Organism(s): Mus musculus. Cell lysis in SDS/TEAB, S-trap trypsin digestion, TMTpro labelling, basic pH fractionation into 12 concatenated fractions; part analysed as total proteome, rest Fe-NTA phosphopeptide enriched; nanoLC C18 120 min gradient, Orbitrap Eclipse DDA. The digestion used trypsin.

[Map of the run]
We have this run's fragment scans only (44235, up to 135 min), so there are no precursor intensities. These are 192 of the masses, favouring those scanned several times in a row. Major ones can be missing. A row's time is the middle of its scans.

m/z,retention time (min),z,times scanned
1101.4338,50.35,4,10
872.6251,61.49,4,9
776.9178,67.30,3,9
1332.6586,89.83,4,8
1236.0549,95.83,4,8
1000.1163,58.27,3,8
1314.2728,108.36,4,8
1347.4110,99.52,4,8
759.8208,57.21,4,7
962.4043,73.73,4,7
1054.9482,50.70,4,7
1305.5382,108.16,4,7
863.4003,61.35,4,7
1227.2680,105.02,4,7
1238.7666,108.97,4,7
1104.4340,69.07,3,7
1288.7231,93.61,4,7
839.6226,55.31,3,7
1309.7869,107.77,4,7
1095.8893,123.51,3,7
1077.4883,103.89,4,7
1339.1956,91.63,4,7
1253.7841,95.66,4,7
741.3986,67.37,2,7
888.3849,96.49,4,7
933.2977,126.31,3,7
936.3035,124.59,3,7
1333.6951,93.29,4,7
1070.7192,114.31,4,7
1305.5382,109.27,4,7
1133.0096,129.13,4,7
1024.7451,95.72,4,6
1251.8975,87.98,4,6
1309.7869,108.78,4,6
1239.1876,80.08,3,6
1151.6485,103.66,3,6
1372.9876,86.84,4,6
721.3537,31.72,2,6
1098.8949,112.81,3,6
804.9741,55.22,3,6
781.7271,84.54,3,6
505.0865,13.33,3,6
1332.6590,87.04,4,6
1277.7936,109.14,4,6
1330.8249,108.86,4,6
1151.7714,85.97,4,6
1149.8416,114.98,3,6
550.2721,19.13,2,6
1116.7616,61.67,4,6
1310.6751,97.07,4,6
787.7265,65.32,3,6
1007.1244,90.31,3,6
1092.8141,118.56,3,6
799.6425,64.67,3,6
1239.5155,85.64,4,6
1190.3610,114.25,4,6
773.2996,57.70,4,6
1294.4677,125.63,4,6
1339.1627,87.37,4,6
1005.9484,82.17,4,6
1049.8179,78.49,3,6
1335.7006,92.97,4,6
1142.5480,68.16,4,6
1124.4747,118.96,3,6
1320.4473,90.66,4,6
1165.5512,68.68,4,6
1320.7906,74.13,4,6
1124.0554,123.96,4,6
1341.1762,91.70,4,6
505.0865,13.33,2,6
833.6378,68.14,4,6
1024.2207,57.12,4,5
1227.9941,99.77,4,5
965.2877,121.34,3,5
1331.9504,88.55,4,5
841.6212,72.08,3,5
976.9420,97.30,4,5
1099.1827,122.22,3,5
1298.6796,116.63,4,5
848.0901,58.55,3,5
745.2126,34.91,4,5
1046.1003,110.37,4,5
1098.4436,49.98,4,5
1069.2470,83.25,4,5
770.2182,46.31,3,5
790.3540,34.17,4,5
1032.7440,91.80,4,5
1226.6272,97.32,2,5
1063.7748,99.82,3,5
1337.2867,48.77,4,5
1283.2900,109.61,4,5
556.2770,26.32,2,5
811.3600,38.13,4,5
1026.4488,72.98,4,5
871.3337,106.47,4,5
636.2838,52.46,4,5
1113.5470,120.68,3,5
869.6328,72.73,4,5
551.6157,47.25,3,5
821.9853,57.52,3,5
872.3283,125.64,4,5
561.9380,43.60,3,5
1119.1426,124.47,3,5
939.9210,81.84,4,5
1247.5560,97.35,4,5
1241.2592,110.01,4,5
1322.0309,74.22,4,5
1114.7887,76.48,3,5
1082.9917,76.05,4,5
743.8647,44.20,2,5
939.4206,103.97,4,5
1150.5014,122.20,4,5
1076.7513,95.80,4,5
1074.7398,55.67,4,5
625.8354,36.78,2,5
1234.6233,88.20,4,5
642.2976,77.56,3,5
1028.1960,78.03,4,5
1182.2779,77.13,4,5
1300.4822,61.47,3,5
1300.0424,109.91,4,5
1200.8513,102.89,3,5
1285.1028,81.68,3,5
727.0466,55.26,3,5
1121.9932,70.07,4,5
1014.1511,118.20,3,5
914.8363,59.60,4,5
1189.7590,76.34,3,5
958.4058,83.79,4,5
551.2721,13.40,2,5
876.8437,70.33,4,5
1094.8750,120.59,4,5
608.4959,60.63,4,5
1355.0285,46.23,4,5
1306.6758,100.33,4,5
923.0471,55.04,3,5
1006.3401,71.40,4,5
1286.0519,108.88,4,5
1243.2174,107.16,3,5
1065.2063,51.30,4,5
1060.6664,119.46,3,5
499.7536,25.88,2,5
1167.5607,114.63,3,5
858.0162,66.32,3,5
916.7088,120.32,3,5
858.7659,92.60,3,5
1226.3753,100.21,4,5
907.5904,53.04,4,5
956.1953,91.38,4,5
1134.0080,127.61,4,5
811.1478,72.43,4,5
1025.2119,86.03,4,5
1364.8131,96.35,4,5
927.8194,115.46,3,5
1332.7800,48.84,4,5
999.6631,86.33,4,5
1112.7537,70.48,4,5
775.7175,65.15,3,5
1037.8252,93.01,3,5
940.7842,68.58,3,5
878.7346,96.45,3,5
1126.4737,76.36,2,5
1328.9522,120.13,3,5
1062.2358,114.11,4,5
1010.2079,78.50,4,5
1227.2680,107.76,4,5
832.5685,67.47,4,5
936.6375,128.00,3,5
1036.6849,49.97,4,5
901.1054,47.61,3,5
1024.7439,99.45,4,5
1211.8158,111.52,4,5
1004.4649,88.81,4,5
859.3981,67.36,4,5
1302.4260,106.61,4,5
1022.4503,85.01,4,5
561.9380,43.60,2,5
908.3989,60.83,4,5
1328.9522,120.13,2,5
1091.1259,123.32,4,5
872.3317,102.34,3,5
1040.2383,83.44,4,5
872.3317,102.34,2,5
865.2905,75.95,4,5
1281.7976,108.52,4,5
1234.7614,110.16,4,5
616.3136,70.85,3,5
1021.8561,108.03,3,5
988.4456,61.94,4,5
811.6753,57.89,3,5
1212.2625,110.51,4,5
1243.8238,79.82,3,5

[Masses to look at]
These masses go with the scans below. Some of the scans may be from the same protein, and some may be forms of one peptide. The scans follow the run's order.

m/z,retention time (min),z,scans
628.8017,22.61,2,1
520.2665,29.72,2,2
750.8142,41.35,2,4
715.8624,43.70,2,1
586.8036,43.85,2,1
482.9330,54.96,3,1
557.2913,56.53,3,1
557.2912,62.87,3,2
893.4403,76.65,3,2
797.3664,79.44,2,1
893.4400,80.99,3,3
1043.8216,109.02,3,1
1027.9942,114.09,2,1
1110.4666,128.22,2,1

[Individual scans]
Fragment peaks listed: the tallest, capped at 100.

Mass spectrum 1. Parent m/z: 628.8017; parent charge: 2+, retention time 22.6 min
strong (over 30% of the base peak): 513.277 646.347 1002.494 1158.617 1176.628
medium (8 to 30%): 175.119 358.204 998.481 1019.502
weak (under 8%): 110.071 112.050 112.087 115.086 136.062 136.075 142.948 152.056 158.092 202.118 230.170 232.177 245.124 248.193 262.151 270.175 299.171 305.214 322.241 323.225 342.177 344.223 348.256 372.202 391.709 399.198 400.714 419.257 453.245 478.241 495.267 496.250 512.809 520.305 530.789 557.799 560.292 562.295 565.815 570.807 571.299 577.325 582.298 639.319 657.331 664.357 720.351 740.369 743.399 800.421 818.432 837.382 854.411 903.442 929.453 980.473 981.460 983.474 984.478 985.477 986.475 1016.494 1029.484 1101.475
Labelled peaks:
y1 +R	175.119
y2 +S	262.151
y5 +PGP	513.277
b1 +[TMTpro]-N	419.257
b2 +T	520.305
b3 +G	577.325
y1-NH3	158.092
y2-NH3	245.124
y3-NH3	342.177
y4-NH3	399.198
y5-H2O	495.267
y5-NH3	496.250
y6-H3PO4	582.298
y7-H3PO4	639.319
y8-H3PO4	740.369
b4-H3PO4	646.347
b5-H3PO4	743.399
b6-H3PO4	800.421
imm. R-NH3	112.087
intact tag	305.214
Peptide call: [TMTpro]-NTGS[Phospho]PGPSR
Reliability: 0.99
Source protein: Receptor-interacting serine/threonine-protein kinase 2 (Ripk2, P58801)

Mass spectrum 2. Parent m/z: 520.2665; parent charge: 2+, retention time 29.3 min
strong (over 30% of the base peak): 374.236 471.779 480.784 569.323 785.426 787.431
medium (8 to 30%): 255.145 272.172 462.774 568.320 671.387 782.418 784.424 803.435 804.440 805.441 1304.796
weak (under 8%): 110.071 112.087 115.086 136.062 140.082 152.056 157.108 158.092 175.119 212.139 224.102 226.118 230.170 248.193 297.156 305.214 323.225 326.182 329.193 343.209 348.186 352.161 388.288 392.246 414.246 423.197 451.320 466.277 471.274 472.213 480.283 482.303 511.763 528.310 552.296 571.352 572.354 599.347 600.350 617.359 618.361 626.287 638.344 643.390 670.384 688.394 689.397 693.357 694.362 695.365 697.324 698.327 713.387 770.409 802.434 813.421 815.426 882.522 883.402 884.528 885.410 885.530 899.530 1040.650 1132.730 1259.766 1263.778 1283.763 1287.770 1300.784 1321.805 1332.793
Labelled peaks:
y1 +R	175.119
y2 +P	272.172
y3 +A	343.209
y4 +A	414.246
y6 +PG	568.320
b1 +[TMTpro]-S[Phospho]	472.213
b3 +PG	626.287
b4 +A	697.324
y1-H2O	157.108
y1-NH3	158.092
y2-NH3	255.145
y3-NH3	326.182
b3-H3PO4	528.310
b4-H3PO4	599.347
b5-H3PO4	670.384
imm. R-NH3	112.087
intact tag	305.214
Peptide call: [TMTpro]-S[Phospho]PGAAPR
Reliability: 0.90
Source protein: Intron Large complex component GCFC2 (Gcfc2, Q8BKT3)

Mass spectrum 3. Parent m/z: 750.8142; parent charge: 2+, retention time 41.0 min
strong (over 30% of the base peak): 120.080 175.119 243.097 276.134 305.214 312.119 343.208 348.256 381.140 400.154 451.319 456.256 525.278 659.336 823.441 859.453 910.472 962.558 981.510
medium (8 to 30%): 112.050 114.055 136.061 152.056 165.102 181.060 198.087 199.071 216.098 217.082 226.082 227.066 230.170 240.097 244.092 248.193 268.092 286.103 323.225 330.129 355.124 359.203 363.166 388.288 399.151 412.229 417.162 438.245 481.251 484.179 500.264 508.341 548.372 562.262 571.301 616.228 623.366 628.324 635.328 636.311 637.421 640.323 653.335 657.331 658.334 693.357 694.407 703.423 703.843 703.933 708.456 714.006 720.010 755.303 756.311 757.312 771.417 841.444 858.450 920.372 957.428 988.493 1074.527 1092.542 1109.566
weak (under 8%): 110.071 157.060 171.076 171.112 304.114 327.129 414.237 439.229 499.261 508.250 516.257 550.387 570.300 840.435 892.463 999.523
Labelled peaks:
y1 +R	175.119
y3 +PA	343.208
y7	755.303
b1 +[Acetyl]-A	114.055
b2 +E	243.097
b3 +S	330.129
b4 +S	417.162
y4-H3PO4	412.229
y5-H3PO4	499.261
y6-H3PO4	570.300
y7-H3PO4	657.331
b3-H2O	312.119
b4-H2O	399.151
Peptide call: [Acetyl]-AESSESLSASS[Phospho]PAR
Reliability: 0.85
Source protein: DNA replication licensing factor MCM2 (Mcm2, P97310)

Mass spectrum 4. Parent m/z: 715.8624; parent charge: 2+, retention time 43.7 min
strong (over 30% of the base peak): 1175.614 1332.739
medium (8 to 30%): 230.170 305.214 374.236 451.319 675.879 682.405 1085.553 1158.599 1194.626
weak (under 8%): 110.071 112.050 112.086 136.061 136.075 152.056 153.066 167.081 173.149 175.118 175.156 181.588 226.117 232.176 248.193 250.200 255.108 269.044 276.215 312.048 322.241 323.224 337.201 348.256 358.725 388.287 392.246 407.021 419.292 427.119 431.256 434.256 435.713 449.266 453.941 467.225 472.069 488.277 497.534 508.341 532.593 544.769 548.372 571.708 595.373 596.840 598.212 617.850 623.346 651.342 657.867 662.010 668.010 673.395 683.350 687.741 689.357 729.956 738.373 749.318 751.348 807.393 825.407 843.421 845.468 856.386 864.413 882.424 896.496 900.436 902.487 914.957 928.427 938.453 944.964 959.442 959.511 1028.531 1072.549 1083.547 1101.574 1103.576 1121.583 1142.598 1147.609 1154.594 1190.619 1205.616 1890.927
Labelled peaks:
y1 +K[TMTpro]	451.319
y2 +G	508.341
y3 +S	595.373
y4 +S	682.405
y5 +Y	845.468
y6 +G	902.487
y7 +G	959.511
b4	749.318
b2-H3PO4	431.256
b3-H3PO4	488.277
b4-H3PO4	651.342
b5-H3PO4	738.373
b6-H3PO4	825.407
b7-H3PO4	882.424
imm. Y	136.075
intact tag	305.214
Peptide call: [TMTpro]-S[Phospho]GGYSSGK[TMTpro]
Reliability: 0.90
Source protein: Protein disulfide-isomerase A6 (Pdia6, Q922R8)

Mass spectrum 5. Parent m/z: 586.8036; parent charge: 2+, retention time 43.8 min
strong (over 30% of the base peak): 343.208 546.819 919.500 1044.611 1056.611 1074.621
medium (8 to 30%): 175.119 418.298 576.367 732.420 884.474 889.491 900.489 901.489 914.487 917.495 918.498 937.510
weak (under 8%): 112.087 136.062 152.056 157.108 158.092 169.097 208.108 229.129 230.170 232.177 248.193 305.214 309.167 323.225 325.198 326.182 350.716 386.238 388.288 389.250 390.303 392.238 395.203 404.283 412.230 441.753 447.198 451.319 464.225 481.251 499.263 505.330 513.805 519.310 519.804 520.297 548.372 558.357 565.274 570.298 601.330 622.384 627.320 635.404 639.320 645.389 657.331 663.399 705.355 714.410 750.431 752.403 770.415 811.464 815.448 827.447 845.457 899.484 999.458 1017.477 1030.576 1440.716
Labelled peaks:
y1 +R	175.119
y3 +PA	343.208
b1 +[TMTpro]-L	418.298
b2 +S	505.330
b3 +A	576.367
b4 +S	663.399
y1-H2O	157.108
y1-NH3	158.092
y2-NH3	229.129
y3-H2O	325.198
y3-NH3	326.182
y4-H3PO4	412.230
y5-H3PO4	499.263
y6-H3PO4	570.298
y7-H3PO4	657.331
b3-H2O	558.357
b4-H2O	645.389
b5-H3PO4	732.420
a1	390.303
a3	548.372
a4	635.404
imm. R-NH3	112.087
intact tag	305.214
Peptide call: [TMTpro]-LSASS[Phospho]PAR
Reliability: 0.99
Source protein: DNA replication licensing factor MCM2 (Mcm2, P97310)

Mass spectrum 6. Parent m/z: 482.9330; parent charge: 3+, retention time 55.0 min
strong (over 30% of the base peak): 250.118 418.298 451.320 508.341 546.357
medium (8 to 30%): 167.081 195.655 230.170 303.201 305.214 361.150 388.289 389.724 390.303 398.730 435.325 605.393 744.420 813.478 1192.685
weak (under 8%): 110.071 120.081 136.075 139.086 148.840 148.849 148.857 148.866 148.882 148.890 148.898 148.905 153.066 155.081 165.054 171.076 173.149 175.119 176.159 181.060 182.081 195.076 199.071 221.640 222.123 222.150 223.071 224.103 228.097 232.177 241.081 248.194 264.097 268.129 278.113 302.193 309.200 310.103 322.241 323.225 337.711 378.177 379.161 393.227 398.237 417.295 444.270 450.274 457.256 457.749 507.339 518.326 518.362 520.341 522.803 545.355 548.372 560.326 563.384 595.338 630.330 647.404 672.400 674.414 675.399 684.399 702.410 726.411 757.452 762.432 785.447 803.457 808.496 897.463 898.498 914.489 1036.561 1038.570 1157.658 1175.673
Labelled peaks:
y1 +K[TMTpro]	451.320
y2 +G	508.341
y3 +P	605.393
y3++	303.201
b1 +[TMTpro]-I	418.298
b2 +Q	546.357
b3 +E	675.399
y4-H3PO4	674.414
y4-H3PO4++	337.711
y5-H3PO4	803.457
b4-H3PO4	744.420
b6-H3PO4	898.498
a1	390.303
a2	518.362
a3	647.404
p-H3PO4+++	450.274
internal PG	155.081
intact tag	305.214
Peptide call: [TMTpro]-IQES[Phospho]PGK[TMTpro]
Reliability: 0.99
Source protein: DNA replication licensing factor MCM2 (Mcm2, P97310)

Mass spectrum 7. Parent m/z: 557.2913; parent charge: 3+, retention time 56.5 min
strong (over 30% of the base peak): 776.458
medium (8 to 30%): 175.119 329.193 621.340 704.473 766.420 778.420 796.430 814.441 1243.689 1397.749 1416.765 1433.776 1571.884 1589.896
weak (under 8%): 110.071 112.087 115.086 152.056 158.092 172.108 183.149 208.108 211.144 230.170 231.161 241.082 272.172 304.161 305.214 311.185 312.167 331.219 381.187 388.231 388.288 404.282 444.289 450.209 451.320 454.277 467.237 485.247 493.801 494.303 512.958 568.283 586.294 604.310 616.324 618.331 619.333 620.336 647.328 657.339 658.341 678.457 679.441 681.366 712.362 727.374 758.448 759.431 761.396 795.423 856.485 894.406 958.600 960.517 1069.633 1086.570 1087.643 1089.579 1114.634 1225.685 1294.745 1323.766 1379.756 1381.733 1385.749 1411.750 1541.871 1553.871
Labelled peaks:
y1 +R	175.119
y3 +PG	329.193
y8	894.406
b1++ +[TMTpro]-R	231.161
b3++ +IS	331.219
b4 +D	776.458
b6++ +PL	493.801
b7 +T	1087.643
y1-NH3	158.092
y3-NH3	312.167
y5-H3PO4	485.247
y6-H3PO4	586.294
y8-H3PO4	796.430
b4-H2O	758.448
b4-NH3	759.431
b5-NH3	856.485
b7-H2O	1069.633
b9-H3PO4	1243.689
internal PL-CO	183.149
internal PL	211.144
imm. R-NH3	112.087
intact tag	305.214
b6++ isotope	494.303
Peptide call: [TMTpro]-RISDPLTSS[Phospho]PGR
Reliability: 0.90
Competing matches: [TMTpro]-RISDPLTS[Phospho]SPGR (0.05)
Positional isomers that this scan does not fully resolve.
Source protein: DNA replication licensing factor MCM2 (Mcm2, P97310)

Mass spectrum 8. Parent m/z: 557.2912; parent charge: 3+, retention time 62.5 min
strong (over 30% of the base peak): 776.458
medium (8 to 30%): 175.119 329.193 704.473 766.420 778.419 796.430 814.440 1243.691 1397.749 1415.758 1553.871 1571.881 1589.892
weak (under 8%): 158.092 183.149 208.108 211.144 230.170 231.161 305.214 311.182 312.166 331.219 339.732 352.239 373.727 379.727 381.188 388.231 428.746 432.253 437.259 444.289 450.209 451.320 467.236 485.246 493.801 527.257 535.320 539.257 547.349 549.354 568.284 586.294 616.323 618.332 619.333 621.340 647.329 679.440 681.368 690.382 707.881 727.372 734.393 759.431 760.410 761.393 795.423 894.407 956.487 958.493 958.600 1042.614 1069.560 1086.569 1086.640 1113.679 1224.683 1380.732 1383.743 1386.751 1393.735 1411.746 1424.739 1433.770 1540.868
The same precursor as scan 7, but 6 min later. Recurring here: scan 7's b1++, b3++, b4, b6++, y1, y3 and y8.
Labelled peaks:
y1 +R	175.119
y3 +PG	329.193
y8	894.407
b1++ +[TMTpro]-R	231.161
b3++ +IS	331.219
b4 +D	776.458
b5++ +P	437.259
b6++ +L	493.801
y1-NH3	158.092
y3-H2O	311.182
y3-NH3	312.166
y5-H3PO4	485.246
y6-H3PO4	586.294
y8-H3PO4	796.430
b4-NH3	759.431
b4-H2O++	379.727
b5-NH3++	428.746
b7-H2O++	535.320
b9-H3PO4	1243.691
internal PL-CO	183.149
internal PL	211.144
intact tag	305.214
Peptide call: [TMTpro]-RISDPLTSS[Phospho]PGR
Reliability: 0.75
Competing matches: [TMTpro]-RISDPLT[Phospho]SSPGR (0.20)
Positional isomers that this scan does not fully resolve.
Source protein: DNA replication licensing factor MCM2 (Mcm2, P97310)

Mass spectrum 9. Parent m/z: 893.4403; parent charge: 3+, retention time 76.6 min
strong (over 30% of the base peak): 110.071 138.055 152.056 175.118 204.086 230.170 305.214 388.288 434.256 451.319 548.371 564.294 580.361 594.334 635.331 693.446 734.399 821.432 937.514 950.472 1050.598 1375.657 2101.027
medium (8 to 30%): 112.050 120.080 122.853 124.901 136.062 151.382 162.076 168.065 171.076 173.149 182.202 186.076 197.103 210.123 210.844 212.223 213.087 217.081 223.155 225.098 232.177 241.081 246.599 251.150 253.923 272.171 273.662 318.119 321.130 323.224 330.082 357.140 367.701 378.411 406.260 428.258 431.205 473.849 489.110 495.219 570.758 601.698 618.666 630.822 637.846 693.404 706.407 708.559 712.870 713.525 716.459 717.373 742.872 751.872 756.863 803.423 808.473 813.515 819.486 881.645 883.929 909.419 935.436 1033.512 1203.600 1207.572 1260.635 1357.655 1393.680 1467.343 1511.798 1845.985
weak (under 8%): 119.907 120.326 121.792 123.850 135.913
Labelled peaks:
y1 +K[TMTpro]	451.319
y2 +E	580.361
y3 +L	693.446
y4 +D	808.473
y5 +E	937.514
y6 +I	1050.598
y7++ +H	594.334
y8++ +S	637.846
b3 +[TMTpro]-GSD	564.294
b4 +A	635.331
b5 +V	734.399
b6 +S	821.432
b7 +E	950.472
b6-H2O	803.423
b8-H2O	1033.512
b10-H3PO4	1207.572
b12-H3PO4	1393.680
a5	706.407
internal HIED	495.219
imm. H	110.071
intact tag	305.214
Peptide call: [TMTpro]-GSDAVSETSS[Phospho]VSHIEDLEK[TMTpro]
Reliability: 0.45
Competing matches: [TMTpro]-GSDAVSETS[Phospho]SVSHIEDLEK[TMTpro] (0.30); [TMTpro]-GSDAVSET[Phospho]SSVSHIEDLEK[TMTpro] (0.20)
Positional isomers that this scan does not fully resolve.
Source protein: Pyridoxal-dependent decarboxylase domain-containing protein 1 (Pdxdc1, Q99K01)

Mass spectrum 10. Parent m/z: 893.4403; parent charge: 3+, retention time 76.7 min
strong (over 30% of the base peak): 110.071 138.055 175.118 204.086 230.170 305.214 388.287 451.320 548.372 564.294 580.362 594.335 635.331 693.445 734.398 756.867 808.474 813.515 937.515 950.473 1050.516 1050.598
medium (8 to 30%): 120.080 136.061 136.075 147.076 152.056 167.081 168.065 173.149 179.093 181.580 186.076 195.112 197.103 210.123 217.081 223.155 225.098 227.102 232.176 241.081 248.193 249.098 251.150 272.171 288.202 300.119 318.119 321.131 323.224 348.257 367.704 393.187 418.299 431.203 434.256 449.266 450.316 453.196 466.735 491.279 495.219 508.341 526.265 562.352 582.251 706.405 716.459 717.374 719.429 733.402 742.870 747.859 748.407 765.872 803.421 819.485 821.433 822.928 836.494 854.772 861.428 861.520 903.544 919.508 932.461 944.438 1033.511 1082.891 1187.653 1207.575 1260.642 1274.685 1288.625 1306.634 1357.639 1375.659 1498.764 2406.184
Labelled peaks:
y1 +K[TMTpro]	451.320
y2 +E	580.362
y3 +L	693.445
y4 +D	808.474
y5 +E	937.515
y6 +I	1050.598
y7 +H	1187.653
y7++	594.335
y8 +S	1274.685
b2 +[TMTpro]-GS	449.266
b3 +D	564.294
b4 +A	635.331
b5 +V	734.398
b6 +S	821.433
b7 +E	950.473
y2-H2O	562.352
y5-H2O	919.508
b6-H2O	803.421
b7-H2O	932.461
b8-H2O	1033.511
b10-H3PO4	1207.575
b11-H3PO4	1306.634
b13-H3PO4++	765.872
b16-H3PO4++	944.438
a5	706.405
internal SH-CO	197.103
internal SE	217.081
internal HI-CO	223.155
internal SH	225.098
internal HI	251.150
internal HIED	495.219
imm. H	110.071
intact tag	305.214
Peptide call: [TMTpro]-GSDAVSETSS[Phospho]VSHIEDLEK[TMTpro]
Reliability: 0.50
Competing matches: [TMTpro]-GSDAVSETS[Phospho]SVSHIEDLEK[TMTpro] (0.45)
Positional isomers that this scan does not fully resolve.
Source protein: Pyridoxal-dependent decarboxylase domain-containing protein 1 (Pdxdc1, Q99K01)

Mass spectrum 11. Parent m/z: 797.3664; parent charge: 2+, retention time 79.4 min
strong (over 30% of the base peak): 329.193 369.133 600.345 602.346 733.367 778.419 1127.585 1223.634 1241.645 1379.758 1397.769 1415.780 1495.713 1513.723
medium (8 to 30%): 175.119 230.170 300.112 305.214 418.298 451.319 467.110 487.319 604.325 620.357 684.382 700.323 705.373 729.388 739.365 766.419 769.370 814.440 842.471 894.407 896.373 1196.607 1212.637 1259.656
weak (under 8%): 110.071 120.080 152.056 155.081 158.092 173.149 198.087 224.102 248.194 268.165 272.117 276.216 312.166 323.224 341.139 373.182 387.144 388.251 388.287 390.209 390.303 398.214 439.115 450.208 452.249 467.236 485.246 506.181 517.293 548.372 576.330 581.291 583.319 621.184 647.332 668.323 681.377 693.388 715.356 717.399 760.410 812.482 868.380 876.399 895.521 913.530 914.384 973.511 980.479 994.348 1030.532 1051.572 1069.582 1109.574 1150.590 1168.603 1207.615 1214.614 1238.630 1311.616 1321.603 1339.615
Against scan 7, this peptide measures about 76.13 Da lighter. Recurring here: that scan's y1, y3 and y8. Shifted by that mass: that scan's b4 to 700.323 (b3 here).
Labelled peaks:
y1 +R	175.119
y3 +PG	329.193
y8	894.407
b1 +[TMTpro]-I	418.298
b3 +S[Phospho]D	700.323
y1-NH3	158.092
y3-NH3	312.166
y4-H3PO4	398.214
y5-H3PO4	485.246
y8-H2O	876.399
b2-H3PO4	487.319
b3-H3PO4	602.346
b5-H3PO4	812.482
b6-H3PO4	913.530
a1	390.303
intact tag	305.214
Peptide call: [TMTpro]-IS[Phospho]DPLTSS[Phospho]PGR
Reliability: 0.90
Competing matches: [TMTpro]-IS[Phospho]DPLTS[Phospho]SPGR (0.10)
Positional isomers that this scan does not fully resolve.
Source protein: DNA replication licensing factor MCM2 (Mcm2, P97310)

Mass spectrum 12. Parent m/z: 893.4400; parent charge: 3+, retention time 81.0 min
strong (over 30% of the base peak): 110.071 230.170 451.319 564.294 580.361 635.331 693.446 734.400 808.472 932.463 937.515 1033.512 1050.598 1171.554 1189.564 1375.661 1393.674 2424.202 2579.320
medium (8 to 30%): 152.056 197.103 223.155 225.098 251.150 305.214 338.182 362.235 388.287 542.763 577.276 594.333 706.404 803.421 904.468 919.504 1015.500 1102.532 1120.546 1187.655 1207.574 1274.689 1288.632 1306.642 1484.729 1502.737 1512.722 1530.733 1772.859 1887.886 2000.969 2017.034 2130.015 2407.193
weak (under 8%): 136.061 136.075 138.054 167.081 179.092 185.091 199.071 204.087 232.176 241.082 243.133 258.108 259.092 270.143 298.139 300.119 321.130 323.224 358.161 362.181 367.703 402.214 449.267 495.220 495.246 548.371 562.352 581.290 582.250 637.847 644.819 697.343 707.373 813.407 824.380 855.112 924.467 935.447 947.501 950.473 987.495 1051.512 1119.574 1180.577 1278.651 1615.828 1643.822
Labelled peaks:
y1 +K[TMTpro]	451.319
y2 +E	580.361
y3 +L	693.446
y4 +D	808.472
y5 +E	937.515
y6 +I	1050.598
y7 +H	1187.655
y7++	594.333
y8 +S	1274.689
y8++	637.847
b1 +[TMTpro]-G	362.235
b2 +S	449.267
b3 +D	564.294
b4 +A	635.331
b5 +V	734.400
b7 +SE	950.473
b8 +T	1051.512
y2-H2O	562.352
y5-H2O	919.504
y16-H3PO4	2017.034
b6-H2O	803.421
b7-H2O	932.463
b8-H2O	1033.512
b9-H2O	1120.546
b10-H3PO4	1207.574
b11-H3PO4	1306.642
b12-H3PO4	1393.674
b13-H3PO4	1530.733
b14-H3PO4	1643.822
b15-H3PO4	1772.859
b16-H3PO4	1887.886
b17-H3PO4	2000.969
b18-H3PO4	2130.015
a5	706.404
internal SH-CO	197.103
internal HI-CO	223.155
internal SH	225.098
internal IE	243.133
internal HI	251.150
internal SHI	338.182
internal IED	358.161
internal HIED	495.220
imm. H	110.071
intact tag	305.214
Peptide call: [TMTpro]-GSDAVSETSS[Phospho]VSHIEDLEK[TMTpro]
Reliability: 0.45
Competing matches: [TMTpro]-GSDAVSETS[Phospho]SVSHIEDLEK[TMTpro] (0.30); [TMTpro]-GSDAVS[Phospho]ETSSVSHIEDLEK[TMTpro] (0.15); [TMTpro]-GSDAVSET[Phospho]SSVSHIEDLEK[TMTpro] (0.05)
Positional isomers that this scan does not fully resolve.
Source protein: Pyridoxal-dependent decarboxylase domain-containing protein 1 (Pdxdc1, Q99K01)

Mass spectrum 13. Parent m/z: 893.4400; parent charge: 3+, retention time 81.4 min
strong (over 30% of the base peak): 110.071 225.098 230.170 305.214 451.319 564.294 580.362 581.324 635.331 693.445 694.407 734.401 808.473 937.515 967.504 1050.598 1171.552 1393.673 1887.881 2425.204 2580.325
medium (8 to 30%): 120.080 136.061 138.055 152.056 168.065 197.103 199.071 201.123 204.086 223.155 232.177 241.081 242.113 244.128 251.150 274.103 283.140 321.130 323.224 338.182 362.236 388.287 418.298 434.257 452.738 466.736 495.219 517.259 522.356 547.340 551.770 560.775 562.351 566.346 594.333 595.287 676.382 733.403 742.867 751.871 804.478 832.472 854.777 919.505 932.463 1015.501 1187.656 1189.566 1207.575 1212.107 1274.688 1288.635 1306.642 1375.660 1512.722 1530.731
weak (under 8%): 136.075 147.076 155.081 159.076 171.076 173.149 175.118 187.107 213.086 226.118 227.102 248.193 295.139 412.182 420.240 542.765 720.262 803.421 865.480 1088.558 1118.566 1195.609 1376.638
Labelled peaks:
y1 +K[TMTpro]	451.319
y2 +E	580.362
y3 +L	693.445
y4 +D	808.473
y5 +E	937.515
y6 +I	1050.598
y7 +H	1187.656
y7++	594.333
y8 +S	1274.688
b1 +[TMTpro]-G	362.236
b3 +SD	564.294
b4 +A	635.331
b5 +V	734.401
y2-H2O	562.351
y5-H2O	919.505
b6-H3PO4	803.421
b7-H3PO4	932.463
b10-H3PO4	1207.575
b11-H3PO4	1306.642
b12-H3PO4	1393.673
b13-H3PO4	1530.731
b16-H3PO4	1887.881
internal SV	187.107
internal SH-CO	197.103
internal HI-CO	223.155
internal SH	225.098
internal HI	251.150
internal SDA	274.103
internal SHI	338.182
internal HIED	495.219
imm. H	110.071
intact tag	305.214
Peptide call: [TMTpro]-GSDAVS[Phospho]ETSSVSHIEDLEK[TMTpro]
Reliability: 0.98
Source protein: Pyridoxal-dependent decarboxylase domain-containing protein 1 (Pdxdc1, Q99K01)

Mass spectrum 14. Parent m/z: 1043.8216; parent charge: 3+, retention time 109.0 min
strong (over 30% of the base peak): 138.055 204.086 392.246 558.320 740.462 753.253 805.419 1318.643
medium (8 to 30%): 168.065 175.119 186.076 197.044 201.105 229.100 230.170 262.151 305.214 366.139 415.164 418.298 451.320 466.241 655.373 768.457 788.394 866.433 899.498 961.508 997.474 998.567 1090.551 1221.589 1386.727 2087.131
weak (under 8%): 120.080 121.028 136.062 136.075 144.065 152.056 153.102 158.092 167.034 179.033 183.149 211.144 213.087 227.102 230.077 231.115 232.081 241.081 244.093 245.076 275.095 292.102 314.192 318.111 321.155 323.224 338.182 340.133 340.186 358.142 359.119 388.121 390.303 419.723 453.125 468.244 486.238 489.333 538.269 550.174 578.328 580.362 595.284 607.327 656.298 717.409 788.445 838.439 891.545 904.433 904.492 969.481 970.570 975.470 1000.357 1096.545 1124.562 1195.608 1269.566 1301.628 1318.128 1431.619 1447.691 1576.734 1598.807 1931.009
Labelled peaks:
y1 +R	175.119
y2 +Y	338.182
y3 +Q	466.241
y4 +E	595.284
y6 +PL	805.419
y7 +V	904.492
y8 +G	961.508
y9 +E	1090.551
y10 +M	1221.589
y11 +P	1318.643
y12 +E	1447.691
y13 +E	1576.734
b1 +[TMTpro]-S	392.246
b3 +PS[Phospho]	656.298
b5 +PL	866.433
b6 +M	997.474
b7 +V	1096.545
b8 +V	1195.608
y1-NH3	158.092
y2-NH3	321.155
y6-NH3	788.394
y11-NH3	1301.628
b3-H3PO4	558.320
b4-H3PO4	655.373
b5-H3PO4	768.457
b6-H3PO4	899.498
b7-H3PO4	998.567
a5	838.439
a6	969.481
internal PL-CO	183.149
internal PM-CO	201.105
internal PL	211.144
internal EP	227.102
internal PM	229.100
internal DN	230.077
internal MV	231.115
internal NE	244.093
internal MEG	318.111
internal EPM-H2O	340.133
internal PLE	340.186
internal EPM	358.142
internal DNE	359.119
internal PMEG	415.164
internal PLEQ	468.244
imm. Y	136.075
intact tag	305.214
Peptide call: [TMTpro]-SPS[Phospho]PLMVVDNEEEPMEGVPLEQYR
Reliability: 0.99
Source protein: INO80 complex subunit B (Ino80b, Q99PT3)

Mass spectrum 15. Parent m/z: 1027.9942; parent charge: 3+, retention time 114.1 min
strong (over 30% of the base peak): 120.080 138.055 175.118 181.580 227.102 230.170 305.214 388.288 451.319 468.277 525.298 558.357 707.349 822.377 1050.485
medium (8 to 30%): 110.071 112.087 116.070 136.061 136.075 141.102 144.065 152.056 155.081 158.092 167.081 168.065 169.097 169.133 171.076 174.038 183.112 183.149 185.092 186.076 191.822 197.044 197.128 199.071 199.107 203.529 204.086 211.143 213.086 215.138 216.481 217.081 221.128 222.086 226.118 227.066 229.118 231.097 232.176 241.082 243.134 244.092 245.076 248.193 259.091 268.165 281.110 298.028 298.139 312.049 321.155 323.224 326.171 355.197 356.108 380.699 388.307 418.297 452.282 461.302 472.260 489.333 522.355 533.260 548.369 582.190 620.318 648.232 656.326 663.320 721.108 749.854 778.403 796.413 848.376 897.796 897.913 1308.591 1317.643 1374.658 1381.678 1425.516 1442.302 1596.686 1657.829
Labelled peaks: no assignments
Peptide call: unknown

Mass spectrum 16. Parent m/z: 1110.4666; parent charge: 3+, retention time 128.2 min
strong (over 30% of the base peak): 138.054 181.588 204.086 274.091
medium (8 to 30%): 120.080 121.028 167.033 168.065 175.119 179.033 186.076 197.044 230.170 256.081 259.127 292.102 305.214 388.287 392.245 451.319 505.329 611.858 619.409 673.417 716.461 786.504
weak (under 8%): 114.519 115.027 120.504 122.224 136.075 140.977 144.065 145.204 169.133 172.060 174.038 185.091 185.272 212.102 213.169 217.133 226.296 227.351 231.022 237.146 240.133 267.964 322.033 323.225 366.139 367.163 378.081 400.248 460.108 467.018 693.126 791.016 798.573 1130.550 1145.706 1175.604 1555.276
Labelled peaks: no assignments
Peptide call: no confident match

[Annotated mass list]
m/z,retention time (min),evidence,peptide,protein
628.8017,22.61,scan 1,[TMTpro]-NTGS[Phospho]PGPSR,Ripk2
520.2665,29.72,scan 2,[TMTpro]-S[Phospho]PGAAPR,Gcfc2
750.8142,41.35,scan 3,[Acetyl]-AESSESLSASS[Phospho]PAR,Mcm2
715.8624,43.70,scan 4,[TMTpro]-S[Phospho]GGYSSGK[TMTpro],Pdia6
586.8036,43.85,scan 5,[TMTpro]-LSASS[Phospho]PAR,Mcm2
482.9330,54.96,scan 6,[TMTpro]-IQES[Phospho]PGK[TMTpro],Mcm2
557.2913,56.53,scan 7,[TMTpro]-RISDPLTSS[Phospho]PGR (site uncertain),Mcm2
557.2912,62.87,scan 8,[TMTpro]-RISDPLTSS[Phospho]PGR (site uncertain),Mcm2
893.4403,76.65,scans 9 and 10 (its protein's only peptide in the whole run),[TMTpro]-GSDAVSETSS[Phospho]VSHIEDLEK[TMTpro] (site uncertain),Pdxdc1 (rests on one peptide)
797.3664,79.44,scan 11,[TMTpro]-IS[Phospho]DPLTSS[Phospho]PGR (site uncertain),Mcm2
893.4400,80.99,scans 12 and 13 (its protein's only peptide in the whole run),[TMTpro]-GSDAVS[Phospho]ETSSVSHIEDLEK[TMTpro],Pdxdc1 (rests on one peptide)
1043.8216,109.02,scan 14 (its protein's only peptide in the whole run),[TMTpro]-SPS[Phospho]PLMVVDNEEEPMEGVPLEQYR,Ino80b (rests on one peptide)
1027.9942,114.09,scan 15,not assigned,-
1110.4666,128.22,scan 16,not assigned,-

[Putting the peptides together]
- Scans 3, 5, 6, 7, 8 and 11: 5 peptides of DNA replication licensing factor MCM2 (Mcm2, P97310). These scans cover residues 2-15, 19-30 and 378-384 of its 904 residues.